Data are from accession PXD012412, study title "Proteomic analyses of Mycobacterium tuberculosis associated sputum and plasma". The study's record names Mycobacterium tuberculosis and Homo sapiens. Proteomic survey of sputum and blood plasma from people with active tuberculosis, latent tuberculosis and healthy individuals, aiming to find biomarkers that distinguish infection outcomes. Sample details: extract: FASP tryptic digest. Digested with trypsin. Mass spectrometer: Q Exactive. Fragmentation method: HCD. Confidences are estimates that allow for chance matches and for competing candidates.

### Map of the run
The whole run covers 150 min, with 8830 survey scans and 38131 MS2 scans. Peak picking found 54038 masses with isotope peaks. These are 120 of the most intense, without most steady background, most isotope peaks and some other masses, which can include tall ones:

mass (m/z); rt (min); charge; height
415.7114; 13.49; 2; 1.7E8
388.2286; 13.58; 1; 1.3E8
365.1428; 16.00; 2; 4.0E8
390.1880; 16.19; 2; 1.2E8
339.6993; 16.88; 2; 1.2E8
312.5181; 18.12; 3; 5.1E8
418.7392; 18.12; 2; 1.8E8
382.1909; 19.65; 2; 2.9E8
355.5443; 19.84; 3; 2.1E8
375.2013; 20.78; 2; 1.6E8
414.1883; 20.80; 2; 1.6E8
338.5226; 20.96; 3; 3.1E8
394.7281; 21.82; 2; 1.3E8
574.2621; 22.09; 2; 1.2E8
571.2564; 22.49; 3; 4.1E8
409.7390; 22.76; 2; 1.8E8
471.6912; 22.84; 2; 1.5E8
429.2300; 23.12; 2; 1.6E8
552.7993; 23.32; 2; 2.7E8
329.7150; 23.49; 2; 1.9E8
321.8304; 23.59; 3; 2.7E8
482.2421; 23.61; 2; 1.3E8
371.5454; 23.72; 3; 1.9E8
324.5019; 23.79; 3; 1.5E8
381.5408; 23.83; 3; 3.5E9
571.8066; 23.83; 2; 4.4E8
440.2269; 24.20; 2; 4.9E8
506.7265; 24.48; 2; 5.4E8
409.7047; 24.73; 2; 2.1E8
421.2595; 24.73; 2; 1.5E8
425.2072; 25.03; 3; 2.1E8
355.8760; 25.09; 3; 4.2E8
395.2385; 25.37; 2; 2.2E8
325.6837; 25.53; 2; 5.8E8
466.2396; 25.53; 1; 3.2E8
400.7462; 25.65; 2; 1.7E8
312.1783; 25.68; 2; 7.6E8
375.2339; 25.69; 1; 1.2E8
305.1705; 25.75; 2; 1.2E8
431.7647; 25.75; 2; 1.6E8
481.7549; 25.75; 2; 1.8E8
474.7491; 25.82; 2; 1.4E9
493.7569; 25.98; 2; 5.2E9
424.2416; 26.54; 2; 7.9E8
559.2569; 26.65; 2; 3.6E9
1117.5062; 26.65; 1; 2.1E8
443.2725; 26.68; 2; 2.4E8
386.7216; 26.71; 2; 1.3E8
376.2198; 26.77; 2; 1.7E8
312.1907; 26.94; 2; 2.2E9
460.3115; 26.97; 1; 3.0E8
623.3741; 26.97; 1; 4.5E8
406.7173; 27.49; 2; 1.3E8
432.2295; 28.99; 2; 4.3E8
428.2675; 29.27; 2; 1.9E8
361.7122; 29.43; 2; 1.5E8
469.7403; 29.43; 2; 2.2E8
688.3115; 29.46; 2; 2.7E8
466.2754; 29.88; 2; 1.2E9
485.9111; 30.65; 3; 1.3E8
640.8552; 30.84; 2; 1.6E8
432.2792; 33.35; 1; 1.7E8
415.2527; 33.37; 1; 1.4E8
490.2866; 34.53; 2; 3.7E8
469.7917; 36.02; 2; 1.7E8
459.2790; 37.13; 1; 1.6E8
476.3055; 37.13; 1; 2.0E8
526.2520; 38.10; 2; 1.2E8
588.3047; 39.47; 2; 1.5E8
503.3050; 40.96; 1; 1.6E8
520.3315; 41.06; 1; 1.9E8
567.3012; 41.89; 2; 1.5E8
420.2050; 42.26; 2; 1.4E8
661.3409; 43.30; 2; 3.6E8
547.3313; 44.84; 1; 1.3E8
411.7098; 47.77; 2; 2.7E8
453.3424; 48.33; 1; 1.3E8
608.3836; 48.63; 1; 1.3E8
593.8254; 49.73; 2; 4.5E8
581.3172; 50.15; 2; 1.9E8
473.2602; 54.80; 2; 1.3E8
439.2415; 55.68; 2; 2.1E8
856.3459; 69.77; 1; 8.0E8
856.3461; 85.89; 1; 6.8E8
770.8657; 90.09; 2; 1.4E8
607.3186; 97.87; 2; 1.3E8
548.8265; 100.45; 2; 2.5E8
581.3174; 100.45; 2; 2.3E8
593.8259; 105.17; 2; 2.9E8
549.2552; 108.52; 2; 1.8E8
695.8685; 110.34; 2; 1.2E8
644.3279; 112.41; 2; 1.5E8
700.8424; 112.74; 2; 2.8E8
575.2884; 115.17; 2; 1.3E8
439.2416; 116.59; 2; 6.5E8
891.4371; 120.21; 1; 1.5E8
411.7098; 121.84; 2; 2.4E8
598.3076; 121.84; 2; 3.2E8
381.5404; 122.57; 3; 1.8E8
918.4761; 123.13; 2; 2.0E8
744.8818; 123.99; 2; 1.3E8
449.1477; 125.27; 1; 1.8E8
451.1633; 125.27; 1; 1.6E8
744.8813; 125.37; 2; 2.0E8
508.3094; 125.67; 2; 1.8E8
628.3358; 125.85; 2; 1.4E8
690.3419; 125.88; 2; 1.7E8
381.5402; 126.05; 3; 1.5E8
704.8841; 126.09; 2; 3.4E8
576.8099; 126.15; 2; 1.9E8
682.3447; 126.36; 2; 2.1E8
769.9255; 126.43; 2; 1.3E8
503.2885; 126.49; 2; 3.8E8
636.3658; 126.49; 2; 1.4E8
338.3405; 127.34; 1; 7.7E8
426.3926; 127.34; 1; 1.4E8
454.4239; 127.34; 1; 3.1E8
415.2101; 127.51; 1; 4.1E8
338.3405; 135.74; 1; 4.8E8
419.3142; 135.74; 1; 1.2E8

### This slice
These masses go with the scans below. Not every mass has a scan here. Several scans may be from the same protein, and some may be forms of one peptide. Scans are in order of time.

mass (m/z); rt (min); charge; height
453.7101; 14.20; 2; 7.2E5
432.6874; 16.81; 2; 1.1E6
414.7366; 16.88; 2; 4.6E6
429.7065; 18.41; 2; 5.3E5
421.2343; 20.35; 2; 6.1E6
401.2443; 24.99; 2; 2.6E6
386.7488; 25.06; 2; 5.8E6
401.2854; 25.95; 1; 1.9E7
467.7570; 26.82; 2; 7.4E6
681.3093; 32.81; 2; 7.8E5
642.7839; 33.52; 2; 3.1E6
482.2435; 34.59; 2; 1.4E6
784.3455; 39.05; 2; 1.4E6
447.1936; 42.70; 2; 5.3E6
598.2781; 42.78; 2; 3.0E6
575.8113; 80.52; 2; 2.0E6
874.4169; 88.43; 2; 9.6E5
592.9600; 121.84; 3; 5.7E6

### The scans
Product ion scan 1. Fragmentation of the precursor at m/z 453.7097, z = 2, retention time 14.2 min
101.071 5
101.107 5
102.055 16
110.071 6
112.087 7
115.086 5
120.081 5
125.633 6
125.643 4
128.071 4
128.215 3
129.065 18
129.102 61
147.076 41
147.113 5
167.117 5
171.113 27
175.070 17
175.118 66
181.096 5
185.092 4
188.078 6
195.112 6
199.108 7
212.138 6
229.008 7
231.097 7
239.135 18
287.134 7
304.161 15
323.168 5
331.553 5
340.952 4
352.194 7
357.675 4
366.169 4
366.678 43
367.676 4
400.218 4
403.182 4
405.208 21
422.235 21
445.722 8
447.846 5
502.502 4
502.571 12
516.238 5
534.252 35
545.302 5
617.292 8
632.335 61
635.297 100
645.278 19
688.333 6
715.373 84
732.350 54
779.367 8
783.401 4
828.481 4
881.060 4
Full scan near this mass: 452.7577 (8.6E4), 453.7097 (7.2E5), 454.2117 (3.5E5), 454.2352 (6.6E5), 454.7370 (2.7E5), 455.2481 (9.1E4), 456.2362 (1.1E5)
Ions assigned: imm(E) at 102.055 | imm(R-NH3) at 112.087 | a2 at 147.076 | int(PT-CO) at 171.113 | b2 at 175.070 | y1 at 175.118 | int(PT-H2O) at 181.096 | int(SP) at 185.092 | int(PT) at 199.108 | int(TE) at 231.097 | y2-NH3 at 287.134 | y2 at 304.161 | y6-H2O^2+ at 357.675 | y6^2+ at 366.678 | y3 at 405.208 | y4-H2O at 516.238 | y4 at 534.252 | y5-H2O at 617.292 | y5 at 635.297 | y6 at 732.350
First choice: SSPTETER
ID confidence: 0.99

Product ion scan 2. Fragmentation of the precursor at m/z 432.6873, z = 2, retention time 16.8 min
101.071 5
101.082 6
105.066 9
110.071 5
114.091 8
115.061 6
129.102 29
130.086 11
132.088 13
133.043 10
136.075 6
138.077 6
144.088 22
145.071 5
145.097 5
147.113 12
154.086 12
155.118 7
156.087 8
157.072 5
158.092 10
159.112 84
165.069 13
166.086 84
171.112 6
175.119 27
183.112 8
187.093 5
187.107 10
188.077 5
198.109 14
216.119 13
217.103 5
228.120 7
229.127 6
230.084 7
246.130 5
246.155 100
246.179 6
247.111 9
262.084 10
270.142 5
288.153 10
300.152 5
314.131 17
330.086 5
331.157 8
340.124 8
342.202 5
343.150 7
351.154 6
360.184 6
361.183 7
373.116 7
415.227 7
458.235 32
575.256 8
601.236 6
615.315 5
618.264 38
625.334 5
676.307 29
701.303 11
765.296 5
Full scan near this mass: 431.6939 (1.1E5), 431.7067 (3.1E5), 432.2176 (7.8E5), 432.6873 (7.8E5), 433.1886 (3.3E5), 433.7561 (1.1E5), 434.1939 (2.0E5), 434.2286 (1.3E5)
Ions assigned: imm(C(cam)) at 133.043 | y1-NH3 at 158.092 | y1 at 175.119 | b2-CH4SO at 183.112 | y2-NH3 at 229.127 | y2 at 246.155 | b2 at 247.111 | y3 at 361.183 | int(C[Carbamidomethyl]PD) at 373.116 | y4 at 458.235 | y5-NH3 at 601.236 | y5 at 618.264 | y6-CH4SO at 701.303 | y6 at 765.296
First choice: VM[Oxidation]C[Carbamidomethyl]PDAR
ID confidence: 0.99

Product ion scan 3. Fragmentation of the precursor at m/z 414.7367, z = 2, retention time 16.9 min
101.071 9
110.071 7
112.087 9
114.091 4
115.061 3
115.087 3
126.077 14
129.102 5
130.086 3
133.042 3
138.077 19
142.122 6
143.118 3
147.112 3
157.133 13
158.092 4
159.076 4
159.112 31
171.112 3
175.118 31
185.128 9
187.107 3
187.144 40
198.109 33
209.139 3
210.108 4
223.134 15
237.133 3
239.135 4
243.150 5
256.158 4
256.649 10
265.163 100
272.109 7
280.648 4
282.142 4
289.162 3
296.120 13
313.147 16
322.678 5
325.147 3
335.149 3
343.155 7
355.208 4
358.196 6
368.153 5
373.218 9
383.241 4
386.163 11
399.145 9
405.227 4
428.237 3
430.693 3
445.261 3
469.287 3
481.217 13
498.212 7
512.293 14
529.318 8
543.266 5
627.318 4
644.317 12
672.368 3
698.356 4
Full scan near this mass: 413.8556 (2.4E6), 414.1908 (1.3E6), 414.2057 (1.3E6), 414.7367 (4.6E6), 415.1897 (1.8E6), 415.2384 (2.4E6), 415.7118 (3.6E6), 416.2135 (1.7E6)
Ions assigned: imm(R-NH3) at 112.087 | a2 at 157.133 | y1-NH3 at 158.092 | y1 at 175.118 | b2 at 185.128 | y4-H2O^2+ at 256.158 | y4-NH3^2+ at 256.649 | y4^2+ at 265.163 | b3-H2O at 282.142 | y5^2+ at 322.678 | int(PTR) at 355.208 | y6^2+ at 358.196 | y4-NH3 at 512.293 | y4 at 529.318 | y5-NH3 at 627.318 | y6-NH3 at 698.356
First choice: LADPTRR
ID confidence: 0.98

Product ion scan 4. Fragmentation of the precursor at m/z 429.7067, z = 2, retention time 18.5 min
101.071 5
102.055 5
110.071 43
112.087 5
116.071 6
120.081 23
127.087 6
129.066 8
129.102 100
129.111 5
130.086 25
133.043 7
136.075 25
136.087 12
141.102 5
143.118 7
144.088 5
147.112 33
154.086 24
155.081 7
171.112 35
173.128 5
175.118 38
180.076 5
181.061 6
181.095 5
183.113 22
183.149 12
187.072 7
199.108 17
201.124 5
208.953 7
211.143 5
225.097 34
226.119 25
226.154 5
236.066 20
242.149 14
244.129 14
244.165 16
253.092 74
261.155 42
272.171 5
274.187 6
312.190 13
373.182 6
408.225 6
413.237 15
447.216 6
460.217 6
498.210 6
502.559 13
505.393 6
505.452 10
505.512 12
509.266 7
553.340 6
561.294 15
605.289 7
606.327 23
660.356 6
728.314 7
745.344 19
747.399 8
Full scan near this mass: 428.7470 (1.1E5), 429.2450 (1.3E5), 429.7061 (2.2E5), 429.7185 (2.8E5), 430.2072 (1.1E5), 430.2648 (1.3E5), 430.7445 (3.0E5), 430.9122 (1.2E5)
Ions assigned: imm(H) at 110.071 | imm(F) at 120.081 | y1-H2O at 129.102 | y1-NH3 at 130.086 | y1 at 147.112 | a2 at 225.097 | y2-NH3 at 244.129 | b2 at 253.092 | y2 at 261.155 | y3 at 408.225 | int(PTFN) at 460.217 | y4 at 509.266 | y5 at 606.327
First choice: DHPTFNK
ID confidence: 0.99

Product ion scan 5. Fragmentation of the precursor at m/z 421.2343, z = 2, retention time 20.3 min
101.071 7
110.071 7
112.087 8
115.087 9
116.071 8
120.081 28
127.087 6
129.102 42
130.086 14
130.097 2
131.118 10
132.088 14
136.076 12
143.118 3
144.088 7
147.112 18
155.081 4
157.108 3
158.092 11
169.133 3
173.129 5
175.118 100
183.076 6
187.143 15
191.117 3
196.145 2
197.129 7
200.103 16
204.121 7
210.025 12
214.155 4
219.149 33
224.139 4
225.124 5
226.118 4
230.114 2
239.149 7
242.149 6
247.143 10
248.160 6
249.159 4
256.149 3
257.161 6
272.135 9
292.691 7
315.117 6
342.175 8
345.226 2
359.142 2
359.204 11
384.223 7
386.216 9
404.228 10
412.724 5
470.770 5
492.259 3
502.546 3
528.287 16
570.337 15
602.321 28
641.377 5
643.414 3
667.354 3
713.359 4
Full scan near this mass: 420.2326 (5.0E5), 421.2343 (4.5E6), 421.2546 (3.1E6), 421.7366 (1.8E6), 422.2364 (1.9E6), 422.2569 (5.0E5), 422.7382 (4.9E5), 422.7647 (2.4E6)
Ions assigned: imm(Q) at 101.071 | imm(R-NH3) at 112.087 | y1-H2O at 157.108 | y1-NH3 at 158.092 | y1 at 175.118 | b2 at 272.135 | y3 at 345.226 | p-NH3^2+ at 412.724 | y5 at 570.337 | b6 at 667.354
First choice: RDPQGIR
ID confidence: 0.60

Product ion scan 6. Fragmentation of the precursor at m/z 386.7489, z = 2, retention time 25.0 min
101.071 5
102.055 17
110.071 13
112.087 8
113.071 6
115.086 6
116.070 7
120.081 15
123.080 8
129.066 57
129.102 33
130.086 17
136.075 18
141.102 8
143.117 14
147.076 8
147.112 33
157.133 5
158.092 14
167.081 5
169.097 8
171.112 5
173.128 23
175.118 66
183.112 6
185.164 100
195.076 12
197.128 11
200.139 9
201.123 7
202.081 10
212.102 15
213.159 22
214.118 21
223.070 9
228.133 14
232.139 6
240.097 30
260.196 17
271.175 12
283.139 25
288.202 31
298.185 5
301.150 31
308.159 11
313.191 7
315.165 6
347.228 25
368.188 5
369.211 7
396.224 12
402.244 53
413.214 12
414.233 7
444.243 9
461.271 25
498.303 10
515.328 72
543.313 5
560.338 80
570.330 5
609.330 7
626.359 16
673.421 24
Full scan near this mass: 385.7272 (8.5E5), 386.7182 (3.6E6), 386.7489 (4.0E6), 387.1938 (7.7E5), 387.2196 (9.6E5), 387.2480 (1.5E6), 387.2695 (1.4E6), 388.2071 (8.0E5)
Ions assigned: y1-H2O at 129.102 | y1-NH3 at 130.086 | y1 at 147.112 | a2 at 185.164 | b2 at 213.159 | y2 at 260.196 | int(VNS-H2O) at 283.139 | int(VNS) at 301.150 | int(NSL) at 315.165 | y3 at 347.228 | int(IVNS) at 414.233 | y4-NH3 at 444.243 | y4 at 461.271 | y5-NH3 at 543.313 | y5 at 560.338 | y6 at 673.421
First choice: VIVNSLK
ID confidence: 0.80
Alternative assignments: VLNVSIK (0.15)
The evidence is split between these peptides.

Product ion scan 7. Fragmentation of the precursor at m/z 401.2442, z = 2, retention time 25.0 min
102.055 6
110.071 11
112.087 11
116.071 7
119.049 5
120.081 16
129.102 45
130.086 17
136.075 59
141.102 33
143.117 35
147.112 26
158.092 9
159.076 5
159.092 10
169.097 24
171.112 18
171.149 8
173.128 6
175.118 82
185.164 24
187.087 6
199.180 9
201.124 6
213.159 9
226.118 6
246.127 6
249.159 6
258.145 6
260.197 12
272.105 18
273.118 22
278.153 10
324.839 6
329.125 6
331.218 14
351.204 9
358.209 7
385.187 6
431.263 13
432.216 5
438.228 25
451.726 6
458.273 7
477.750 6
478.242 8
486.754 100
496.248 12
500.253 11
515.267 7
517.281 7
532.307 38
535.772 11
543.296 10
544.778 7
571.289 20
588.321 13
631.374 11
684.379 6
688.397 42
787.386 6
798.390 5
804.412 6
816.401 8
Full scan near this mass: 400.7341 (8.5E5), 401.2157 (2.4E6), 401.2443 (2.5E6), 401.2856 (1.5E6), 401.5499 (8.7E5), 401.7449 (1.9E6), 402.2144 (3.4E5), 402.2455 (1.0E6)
Ions assigned: y1-H2O at 129.102 | y1-NH3 at 130.086 | a2 at 143.117 | y1 at 147.112 | b2 at 171.112 | y5-NH3^2+ at 258.145 | y2 at 260.197 | int(TGN) at 273.118 | y4 at 431.263 | y5 at 532.307 | y6 at 631.374 | y7 at 688.397
First choice: LGVTGNIK
ID confidence: 0.99

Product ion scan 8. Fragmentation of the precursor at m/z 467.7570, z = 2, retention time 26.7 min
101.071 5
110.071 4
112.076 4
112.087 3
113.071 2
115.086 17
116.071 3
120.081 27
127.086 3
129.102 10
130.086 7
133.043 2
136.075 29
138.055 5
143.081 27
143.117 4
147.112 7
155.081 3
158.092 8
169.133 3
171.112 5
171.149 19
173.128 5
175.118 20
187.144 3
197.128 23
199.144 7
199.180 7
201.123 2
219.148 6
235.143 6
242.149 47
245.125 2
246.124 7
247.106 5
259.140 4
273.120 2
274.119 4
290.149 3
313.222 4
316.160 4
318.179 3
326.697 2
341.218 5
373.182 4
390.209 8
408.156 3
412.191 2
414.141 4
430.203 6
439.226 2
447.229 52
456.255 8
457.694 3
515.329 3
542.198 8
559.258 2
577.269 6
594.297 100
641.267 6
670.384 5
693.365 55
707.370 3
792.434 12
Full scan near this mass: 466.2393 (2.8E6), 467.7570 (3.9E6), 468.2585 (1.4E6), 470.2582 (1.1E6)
Ions assigned: none made
First choice: no peptide assigned

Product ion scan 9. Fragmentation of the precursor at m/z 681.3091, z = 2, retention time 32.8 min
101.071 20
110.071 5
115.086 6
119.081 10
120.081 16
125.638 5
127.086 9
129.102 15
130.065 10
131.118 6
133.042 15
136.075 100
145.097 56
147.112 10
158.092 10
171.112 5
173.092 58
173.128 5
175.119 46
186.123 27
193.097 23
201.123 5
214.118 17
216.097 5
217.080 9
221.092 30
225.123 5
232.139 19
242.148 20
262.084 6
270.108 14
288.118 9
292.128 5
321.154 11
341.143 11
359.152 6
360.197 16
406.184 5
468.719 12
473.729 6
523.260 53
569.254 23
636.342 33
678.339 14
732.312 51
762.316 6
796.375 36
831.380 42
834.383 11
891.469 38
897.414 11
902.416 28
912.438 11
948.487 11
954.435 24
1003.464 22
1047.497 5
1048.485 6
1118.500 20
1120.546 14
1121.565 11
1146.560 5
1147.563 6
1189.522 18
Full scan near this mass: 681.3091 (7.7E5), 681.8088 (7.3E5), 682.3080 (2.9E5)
Ions assigned: imm(C(cam)) at 133.042 | imm(Y) at 136.075 | a2 at 145.097 | y1-NH3 at 158.092 | int(AV) at 171.112 | b2 at 173.092 | y1 at 175.119 | int(DT) at 217.080 | int(ADT-H2O) at 270.108 | int(ADT) at 288.118 | b4-H2O at 341.143 | b4 at 359.152 | y3 at 406.184 | y4 at 569.254 | y5 at 732.312 | y6 at 831.380 | y7 at 902.416 | y8 at 1003.464 | y9 at 1118.500 | y10 at 1189.522
First choice: TAADTAVYYC[Carbamidomethyl]AR
ID confidence: 0.99

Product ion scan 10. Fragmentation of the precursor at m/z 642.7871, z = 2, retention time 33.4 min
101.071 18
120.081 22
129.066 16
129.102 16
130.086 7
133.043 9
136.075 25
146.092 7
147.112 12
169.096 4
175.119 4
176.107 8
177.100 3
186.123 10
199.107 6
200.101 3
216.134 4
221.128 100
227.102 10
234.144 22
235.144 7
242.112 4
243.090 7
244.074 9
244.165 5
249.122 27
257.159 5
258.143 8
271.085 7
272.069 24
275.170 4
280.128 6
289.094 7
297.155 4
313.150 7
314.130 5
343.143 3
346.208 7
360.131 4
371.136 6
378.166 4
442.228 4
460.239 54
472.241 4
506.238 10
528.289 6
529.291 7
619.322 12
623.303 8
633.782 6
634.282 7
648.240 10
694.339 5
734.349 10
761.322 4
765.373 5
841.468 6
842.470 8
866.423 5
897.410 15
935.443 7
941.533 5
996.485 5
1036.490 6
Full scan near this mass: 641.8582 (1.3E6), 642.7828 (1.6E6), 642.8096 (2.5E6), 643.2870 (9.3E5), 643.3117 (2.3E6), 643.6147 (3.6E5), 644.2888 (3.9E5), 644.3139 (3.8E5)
Ions assigned: a1 at 101.071 | y1-H2O at 129.102 | y1-NH3 at 130.086 | imm(C(cam)) at 133.043 | imm(Y) at 136.075 | y1 at 147.112 | y2-H2O at 257.159 | y2-NH3 at 258.143 | b2-H2O at 271.085 | b2-NH3 at 272.069 | y2 at 275.170 | b2 at 289.094 | y3 at 346.208 | int(C[Carbamidomethyl]AQ) at 360.131 | b3-NH3 at 371.136 | int(VYD) at 378.166 | y4 at 506.238 | y5 at 619.322 | p-H2O^2+ at 633.782 | p-NH3^2+ at 634.282 | b5-H2O at 648.240 | y6 at 734.349 | b6-H2O at 761.322 | y7 at 897.410 | y8 at 996.485
First choice: QC[Carbamidomethyl]VYDLC[Carbamidomethyl]AQK
ID confidence: 0.99

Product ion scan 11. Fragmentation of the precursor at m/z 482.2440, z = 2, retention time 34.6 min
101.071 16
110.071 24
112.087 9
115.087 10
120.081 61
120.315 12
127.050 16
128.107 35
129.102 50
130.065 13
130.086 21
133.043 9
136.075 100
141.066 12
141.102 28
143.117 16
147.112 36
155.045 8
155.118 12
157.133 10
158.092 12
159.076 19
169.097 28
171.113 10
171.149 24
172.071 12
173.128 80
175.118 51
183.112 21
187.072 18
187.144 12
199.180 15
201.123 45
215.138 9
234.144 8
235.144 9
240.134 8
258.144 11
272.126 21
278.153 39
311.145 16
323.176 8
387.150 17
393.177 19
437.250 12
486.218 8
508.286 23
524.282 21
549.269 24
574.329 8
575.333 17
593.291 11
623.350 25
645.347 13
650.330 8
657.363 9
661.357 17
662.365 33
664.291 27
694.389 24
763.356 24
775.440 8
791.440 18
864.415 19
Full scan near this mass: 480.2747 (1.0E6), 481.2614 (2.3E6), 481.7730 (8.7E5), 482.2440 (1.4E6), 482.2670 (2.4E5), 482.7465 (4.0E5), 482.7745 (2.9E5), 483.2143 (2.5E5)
Ions assigned: y1-H2O at 129.102 | y1-NH3 at 130.086 | y1 at 147.112 | a2 at 173.128 | b2-H2O at 183.112 | b2 at 201.123 | int(VN[Deamidated]G) at 272.126 | y2 at 278.153 | int(N[Deamidated]GVD) at 387.150 | y3 at 393.177 | y5 at 549.269 | y6 at 664.291 | y7 at 763.356 | y8 at 864.415
First choice: VTVN[Deamidated]GVDMK
ID confidence: 0.99

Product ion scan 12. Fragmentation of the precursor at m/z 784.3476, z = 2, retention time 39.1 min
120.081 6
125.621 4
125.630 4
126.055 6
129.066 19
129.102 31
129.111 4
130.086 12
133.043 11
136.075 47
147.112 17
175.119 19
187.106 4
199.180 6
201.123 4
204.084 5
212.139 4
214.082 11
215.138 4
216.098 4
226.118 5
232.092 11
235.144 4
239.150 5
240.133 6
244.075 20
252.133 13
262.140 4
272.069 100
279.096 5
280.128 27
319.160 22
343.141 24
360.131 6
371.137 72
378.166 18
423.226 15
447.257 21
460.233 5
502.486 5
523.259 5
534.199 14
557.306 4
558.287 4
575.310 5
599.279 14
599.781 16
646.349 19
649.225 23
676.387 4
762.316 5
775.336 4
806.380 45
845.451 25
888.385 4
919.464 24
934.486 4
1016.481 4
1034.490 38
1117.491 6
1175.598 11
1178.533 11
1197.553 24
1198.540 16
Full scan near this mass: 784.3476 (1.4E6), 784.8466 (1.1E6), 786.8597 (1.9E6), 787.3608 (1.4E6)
Ions assigned: y1-H2O at 129.102 | y1-NH3 at 130.086 | imm(C(cam)) at 133.043 | imm(Y) at 136.075 | y1 at 147.112 | a2 at 244.075 | y2 at 262.140 | b2 at 272.069 | int(YD) at 279.096 | y3 at 319.160 | a3 at 343.141 | int(C[Carbamidomethyl]AQ) at 360.131 | b3 at 371.137 | int(VYD) at 378.166 | y4 at 447.257 | y8^2+ at 460.233 | b4 at 534.199 | y5-H2O at 557.306 | y5-NH3 at 558.287 | y5 at 575.310 | y10^2+ at 599.279 | y10^2+ isotope at 599.781 | y6 at 646.349 | b5 at 649.225 | b6 at 762.316 | p-H2O^2+ at 775.336 | y7 at 806.380 | y8 at 919.464 | y9-H2O at 1016.481 | y9 at 1034.490 | y10 at 1197.553
First choice: [Gln->pyro-Glu]-QC[Carbamidomethyl]VYDLC[Carbamidomethyl]AQKGDK
ID confidence: 0.99

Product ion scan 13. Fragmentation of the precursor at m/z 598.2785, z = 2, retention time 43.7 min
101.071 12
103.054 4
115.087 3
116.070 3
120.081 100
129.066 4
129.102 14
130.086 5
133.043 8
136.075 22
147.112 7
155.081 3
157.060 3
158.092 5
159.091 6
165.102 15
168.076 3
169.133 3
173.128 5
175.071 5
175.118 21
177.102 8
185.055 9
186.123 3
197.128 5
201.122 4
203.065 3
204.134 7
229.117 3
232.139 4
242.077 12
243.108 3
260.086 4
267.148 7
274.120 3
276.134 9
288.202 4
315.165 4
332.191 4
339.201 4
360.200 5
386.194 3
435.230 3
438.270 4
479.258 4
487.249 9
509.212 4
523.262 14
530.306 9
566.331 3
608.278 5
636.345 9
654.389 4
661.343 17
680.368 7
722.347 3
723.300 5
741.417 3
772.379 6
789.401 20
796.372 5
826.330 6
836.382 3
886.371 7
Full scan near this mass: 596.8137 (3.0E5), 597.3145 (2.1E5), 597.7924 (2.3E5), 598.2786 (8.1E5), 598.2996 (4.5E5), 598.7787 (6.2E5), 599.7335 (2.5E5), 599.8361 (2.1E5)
Ions assigned: imm(Q) at 101.071 | imm(F) at 120.081 | y1-NH3 at 158.092 | a2 at 175.071 | y1 at 175.118 | b2-H2O at 185.055 | b2 at 203.065 | b3-H2O at 242.077 | int(NQ) at 243.108 | b3 at 260.086 | int(FQ) at 276.134 | y2 at 288.202 | y4 at 530.306 | y5 at 661.343 | y6-NH3 at 772.379 | y6 at 789.401
First choice: DSGFQMNQLR
ID confidence: 0.99
Further peaks fit a co-eluting peptide: VPLQQNFQDNQFQGK (3+), giving y1 at 147.112 | b2 at 197.128 | y2 at 204.134 | y3 at 332.191 | b4 at 438.270 | y4 at 479.258 | b5 at 566.331 | b6 at 680.368 | y7 at 836.382

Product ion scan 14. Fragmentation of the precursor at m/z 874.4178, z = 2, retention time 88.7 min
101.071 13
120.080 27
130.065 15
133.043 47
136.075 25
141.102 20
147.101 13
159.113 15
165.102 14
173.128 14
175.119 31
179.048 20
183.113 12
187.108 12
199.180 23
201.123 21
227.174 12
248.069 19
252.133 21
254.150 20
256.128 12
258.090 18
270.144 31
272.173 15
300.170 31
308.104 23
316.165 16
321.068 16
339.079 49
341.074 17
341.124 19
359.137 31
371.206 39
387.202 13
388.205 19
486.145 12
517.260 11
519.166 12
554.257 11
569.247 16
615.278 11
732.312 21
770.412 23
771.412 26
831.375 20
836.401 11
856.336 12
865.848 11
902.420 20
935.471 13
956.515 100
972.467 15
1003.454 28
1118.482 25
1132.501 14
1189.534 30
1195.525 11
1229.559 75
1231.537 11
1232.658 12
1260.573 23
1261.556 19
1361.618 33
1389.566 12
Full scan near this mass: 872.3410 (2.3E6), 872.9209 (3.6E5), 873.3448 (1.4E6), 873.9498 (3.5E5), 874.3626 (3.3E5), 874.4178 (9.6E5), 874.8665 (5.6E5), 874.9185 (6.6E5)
Relative to scan 9, the neutral mass is about 386.22 Da heavier. Shared peaks include that scan's y1, y4, y5, y6, y7, y8, y9 and y10.
Ions assigned: imm(C(cam)) at 133.043 | imm(Y) at 136.075 | a2 at 173.128 | y1 at 175.119 | b2-H2O at 183.113 | b2 at 201.123 | b3-H2O at 270.144 | y4 at 569.247 | y5 at 732.312 | y6 at 831.375 | y7 at 902.420 | y8 at 1003.454 | y9 at 1118.482 | y10 at 1189.534 | y11 at 1260.573 | y12 at 1361.618
First choice: LSSVTAADTAVYYC[Carbamidomethyl]AR
ID confidence: 0.99

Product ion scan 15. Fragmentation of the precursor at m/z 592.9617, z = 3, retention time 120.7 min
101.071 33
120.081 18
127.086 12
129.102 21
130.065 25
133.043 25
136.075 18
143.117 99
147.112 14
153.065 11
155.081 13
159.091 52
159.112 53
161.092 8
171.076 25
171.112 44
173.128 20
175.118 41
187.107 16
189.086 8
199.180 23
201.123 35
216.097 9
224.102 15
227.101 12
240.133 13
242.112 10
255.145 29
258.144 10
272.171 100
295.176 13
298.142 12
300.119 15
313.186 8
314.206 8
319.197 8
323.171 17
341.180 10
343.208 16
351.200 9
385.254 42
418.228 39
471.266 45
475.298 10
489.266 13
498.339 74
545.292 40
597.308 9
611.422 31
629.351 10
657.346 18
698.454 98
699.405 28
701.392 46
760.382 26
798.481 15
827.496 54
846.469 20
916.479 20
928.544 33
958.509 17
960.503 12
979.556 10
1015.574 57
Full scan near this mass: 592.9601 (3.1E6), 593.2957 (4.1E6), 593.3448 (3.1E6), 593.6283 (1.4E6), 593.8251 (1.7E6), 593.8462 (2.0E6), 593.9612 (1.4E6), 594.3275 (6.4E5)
Ions assigned: imm(Q) at 101.071 | y1 at 175.118 | b2 at 216.097 | y2-NH3 at 255.145 | y2 at 272.171 | y7 at 798.481
First choice: NTEELDM[Oxidation]AGVQSLVPR via the M+2 peak
ID confidence: 0.25
Alternative assignments: LLSQ[Deamidated]ASGC[Carbamidomethyl]ALRDQAER via the M+1 peak (0.15)

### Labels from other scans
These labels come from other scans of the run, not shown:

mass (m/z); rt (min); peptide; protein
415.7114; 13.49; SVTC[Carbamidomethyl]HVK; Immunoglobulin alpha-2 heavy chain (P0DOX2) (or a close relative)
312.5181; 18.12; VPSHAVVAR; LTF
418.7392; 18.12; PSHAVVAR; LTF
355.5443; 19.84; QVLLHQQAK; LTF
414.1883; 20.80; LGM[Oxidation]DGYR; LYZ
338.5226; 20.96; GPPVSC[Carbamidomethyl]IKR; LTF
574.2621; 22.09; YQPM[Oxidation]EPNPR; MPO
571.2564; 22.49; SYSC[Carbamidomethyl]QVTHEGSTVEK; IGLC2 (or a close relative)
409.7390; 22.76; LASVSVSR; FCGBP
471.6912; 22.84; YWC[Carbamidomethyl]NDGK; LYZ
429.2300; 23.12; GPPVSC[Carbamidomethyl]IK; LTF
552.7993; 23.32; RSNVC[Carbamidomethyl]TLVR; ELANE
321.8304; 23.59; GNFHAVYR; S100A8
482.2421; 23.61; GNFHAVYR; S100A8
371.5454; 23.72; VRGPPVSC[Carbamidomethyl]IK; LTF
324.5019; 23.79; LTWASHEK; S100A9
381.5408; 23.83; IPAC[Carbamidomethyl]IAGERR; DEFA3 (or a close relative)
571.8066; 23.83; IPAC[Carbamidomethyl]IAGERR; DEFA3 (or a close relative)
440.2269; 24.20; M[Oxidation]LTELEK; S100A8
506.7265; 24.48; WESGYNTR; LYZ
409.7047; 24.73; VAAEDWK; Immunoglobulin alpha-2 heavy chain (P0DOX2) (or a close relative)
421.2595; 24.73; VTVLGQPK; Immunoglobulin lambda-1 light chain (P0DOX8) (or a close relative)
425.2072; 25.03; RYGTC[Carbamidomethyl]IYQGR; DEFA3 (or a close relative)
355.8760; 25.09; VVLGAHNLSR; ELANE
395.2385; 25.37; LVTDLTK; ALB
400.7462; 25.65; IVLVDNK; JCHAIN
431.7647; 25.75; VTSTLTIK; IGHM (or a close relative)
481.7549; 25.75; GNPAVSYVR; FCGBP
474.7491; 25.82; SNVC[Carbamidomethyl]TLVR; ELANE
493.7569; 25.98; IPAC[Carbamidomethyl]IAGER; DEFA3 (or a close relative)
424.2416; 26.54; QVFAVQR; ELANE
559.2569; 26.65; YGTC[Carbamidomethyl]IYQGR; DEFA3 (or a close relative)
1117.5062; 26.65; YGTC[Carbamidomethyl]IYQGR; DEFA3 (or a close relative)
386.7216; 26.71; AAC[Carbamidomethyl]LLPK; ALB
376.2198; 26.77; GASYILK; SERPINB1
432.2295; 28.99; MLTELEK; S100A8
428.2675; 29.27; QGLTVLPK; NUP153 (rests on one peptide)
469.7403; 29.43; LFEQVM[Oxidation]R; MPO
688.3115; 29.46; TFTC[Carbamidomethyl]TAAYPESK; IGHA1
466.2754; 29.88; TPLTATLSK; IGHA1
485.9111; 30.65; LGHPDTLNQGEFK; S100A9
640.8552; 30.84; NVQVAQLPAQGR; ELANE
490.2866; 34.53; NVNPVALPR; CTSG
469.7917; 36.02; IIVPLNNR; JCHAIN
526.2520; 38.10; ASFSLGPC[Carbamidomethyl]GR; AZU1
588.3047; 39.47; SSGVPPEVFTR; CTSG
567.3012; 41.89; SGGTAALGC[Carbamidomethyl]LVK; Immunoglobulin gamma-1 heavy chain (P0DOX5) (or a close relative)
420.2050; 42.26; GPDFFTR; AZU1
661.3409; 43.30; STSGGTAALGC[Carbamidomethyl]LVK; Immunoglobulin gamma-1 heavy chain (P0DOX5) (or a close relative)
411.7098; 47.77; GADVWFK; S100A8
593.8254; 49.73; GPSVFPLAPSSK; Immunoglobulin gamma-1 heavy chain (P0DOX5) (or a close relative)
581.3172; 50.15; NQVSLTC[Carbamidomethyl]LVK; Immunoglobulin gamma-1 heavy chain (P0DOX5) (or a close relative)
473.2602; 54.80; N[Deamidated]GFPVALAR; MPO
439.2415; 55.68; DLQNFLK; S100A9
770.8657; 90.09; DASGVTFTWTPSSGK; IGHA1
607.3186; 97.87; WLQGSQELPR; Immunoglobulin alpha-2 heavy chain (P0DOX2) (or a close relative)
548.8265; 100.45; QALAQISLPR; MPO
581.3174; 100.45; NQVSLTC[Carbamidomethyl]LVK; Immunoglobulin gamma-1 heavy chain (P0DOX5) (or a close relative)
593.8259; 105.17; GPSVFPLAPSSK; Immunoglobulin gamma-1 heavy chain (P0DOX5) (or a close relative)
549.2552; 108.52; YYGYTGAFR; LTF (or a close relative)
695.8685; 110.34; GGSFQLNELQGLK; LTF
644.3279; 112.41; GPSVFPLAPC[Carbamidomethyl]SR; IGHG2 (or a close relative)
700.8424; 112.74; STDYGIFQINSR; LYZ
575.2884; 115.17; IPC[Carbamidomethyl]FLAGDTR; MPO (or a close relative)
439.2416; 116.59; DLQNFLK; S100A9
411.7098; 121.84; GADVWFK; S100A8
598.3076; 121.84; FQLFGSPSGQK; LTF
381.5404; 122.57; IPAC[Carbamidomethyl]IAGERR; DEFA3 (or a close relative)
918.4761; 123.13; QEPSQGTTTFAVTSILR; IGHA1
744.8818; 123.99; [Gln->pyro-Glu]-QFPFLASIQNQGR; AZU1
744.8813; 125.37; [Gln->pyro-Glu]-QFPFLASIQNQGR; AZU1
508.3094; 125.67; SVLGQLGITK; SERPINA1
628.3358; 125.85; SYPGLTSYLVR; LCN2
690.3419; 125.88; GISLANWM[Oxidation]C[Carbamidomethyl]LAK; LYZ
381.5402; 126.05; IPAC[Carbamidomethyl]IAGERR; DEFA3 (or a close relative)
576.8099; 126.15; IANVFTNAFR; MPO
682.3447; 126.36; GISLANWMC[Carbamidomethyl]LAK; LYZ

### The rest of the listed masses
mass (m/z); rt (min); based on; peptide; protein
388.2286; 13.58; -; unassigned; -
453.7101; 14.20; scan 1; SSPTETER; S100A11
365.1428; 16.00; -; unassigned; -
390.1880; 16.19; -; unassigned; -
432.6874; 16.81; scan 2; VM[Oxidation]C[Carbamidomethyl]PDAR; GRN
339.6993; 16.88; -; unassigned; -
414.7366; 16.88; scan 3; LADPTRR; LEG1 (or a close relative)
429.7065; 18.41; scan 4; DHPTFNK; SERPINA1
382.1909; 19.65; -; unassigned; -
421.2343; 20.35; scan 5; RDPQGIR (uncertain); LYZ, if the peptide is right
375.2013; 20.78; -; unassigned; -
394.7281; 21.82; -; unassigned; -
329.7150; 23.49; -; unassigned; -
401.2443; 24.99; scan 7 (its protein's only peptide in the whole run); LGVTGNIK; PRKCD (rests on one peptide)
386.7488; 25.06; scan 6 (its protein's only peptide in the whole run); VIVNSLK (uncertain); ASAH1, if the peptide is right (rests on one peptide)
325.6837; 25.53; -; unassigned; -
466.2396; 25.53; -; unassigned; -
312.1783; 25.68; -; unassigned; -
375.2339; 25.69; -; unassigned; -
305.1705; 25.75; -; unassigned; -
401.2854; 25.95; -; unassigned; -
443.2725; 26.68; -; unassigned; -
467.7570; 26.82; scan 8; unassigned; -
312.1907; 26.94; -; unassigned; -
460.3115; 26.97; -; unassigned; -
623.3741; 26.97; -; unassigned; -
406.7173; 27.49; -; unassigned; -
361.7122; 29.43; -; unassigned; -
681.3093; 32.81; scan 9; TAADTAVYYC[Carbamidomethyl]AR; IGHV4-34 (or a close relative)
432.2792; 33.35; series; probably a PEG-type polymer or detergent, one of a series 44.026 Da apart in neutral mass; -
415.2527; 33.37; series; probably a PEG-type polymer or detergent, one of a series 44.026 Da apart in neutral mass; -
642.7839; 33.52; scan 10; QC[Carbamidomethyl]VYDLC[Carbamidomethyl]AQK; FCGBP
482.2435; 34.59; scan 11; VTVN[Deamidated]GVDMK; FCGBP
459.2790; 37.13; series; probably a PEG-type polymer or detergent, one of a series 44.026 Da apart in neutral mass; -
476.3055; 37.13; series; probably a PEG-type polymer or detergent, one of a series 44.026 Da apart in neutral mass; -
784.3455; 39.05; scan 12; [Gln->pyro-Glu]-QC[Carbamidomethyl]VYDLC[Carbamidomethyl]AQKGDK; FCGBP
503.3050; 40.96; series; probably a PEG-type polymer or detergent, one of a series 44.026 Da apart in neutral mass; -
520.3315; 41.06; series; probably a PEG-type polymer or detergent, one of a series 44.026 Da apart in neutral mass; -
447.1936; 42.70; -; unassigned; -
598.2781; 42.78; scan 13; DSGFQMNQLR; TF
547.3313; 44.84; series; probably a PEG-type polymer or detergent, one of a series 44.026 Da apart in neutral mass; -
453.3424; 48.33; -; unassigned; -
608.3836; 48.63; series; probably a PEG-type polymer or detergent, one of a series 44.026 Da apart in neutral mass; -
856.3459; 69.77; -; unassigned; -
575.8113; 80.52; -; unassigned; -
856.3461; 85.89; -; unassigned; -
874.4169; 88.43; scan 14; LSSVTAADTAVYYC[Carbamidomethyl]AR; IGHV4-34 (or a close relative)
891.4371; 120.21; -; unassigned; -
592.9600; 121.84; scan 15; NTEELDM[Oxidation]AGVQSLVPR via the M+2 peak (only a guess); -
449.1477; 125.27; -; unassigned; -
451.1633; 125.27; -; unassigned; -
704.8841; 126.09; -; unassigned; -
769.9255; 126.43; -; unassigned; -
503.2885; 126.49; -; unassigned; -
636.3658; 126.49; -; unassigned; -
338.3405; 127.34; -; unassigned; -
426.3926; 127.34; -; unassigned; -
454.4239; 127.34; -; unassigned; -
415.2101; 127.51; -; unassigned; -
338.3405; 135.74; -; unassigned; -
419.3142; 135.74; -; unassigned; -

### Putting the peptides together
- Scans 9 and 14: 2 peptides of Immunoglobulin heavy variable 4-34 (IGHV4-34, P06331). These scans cover residues 108-123 of its 123 residues. Each could also come from a close relative.
- Scans 10, 11 and 12: 3 peptides of IgGFc-binding protein (FCGBP, Q9Y6R7). These scans cover residues 1329-1337 and 5075-5087 of its 5405 residues.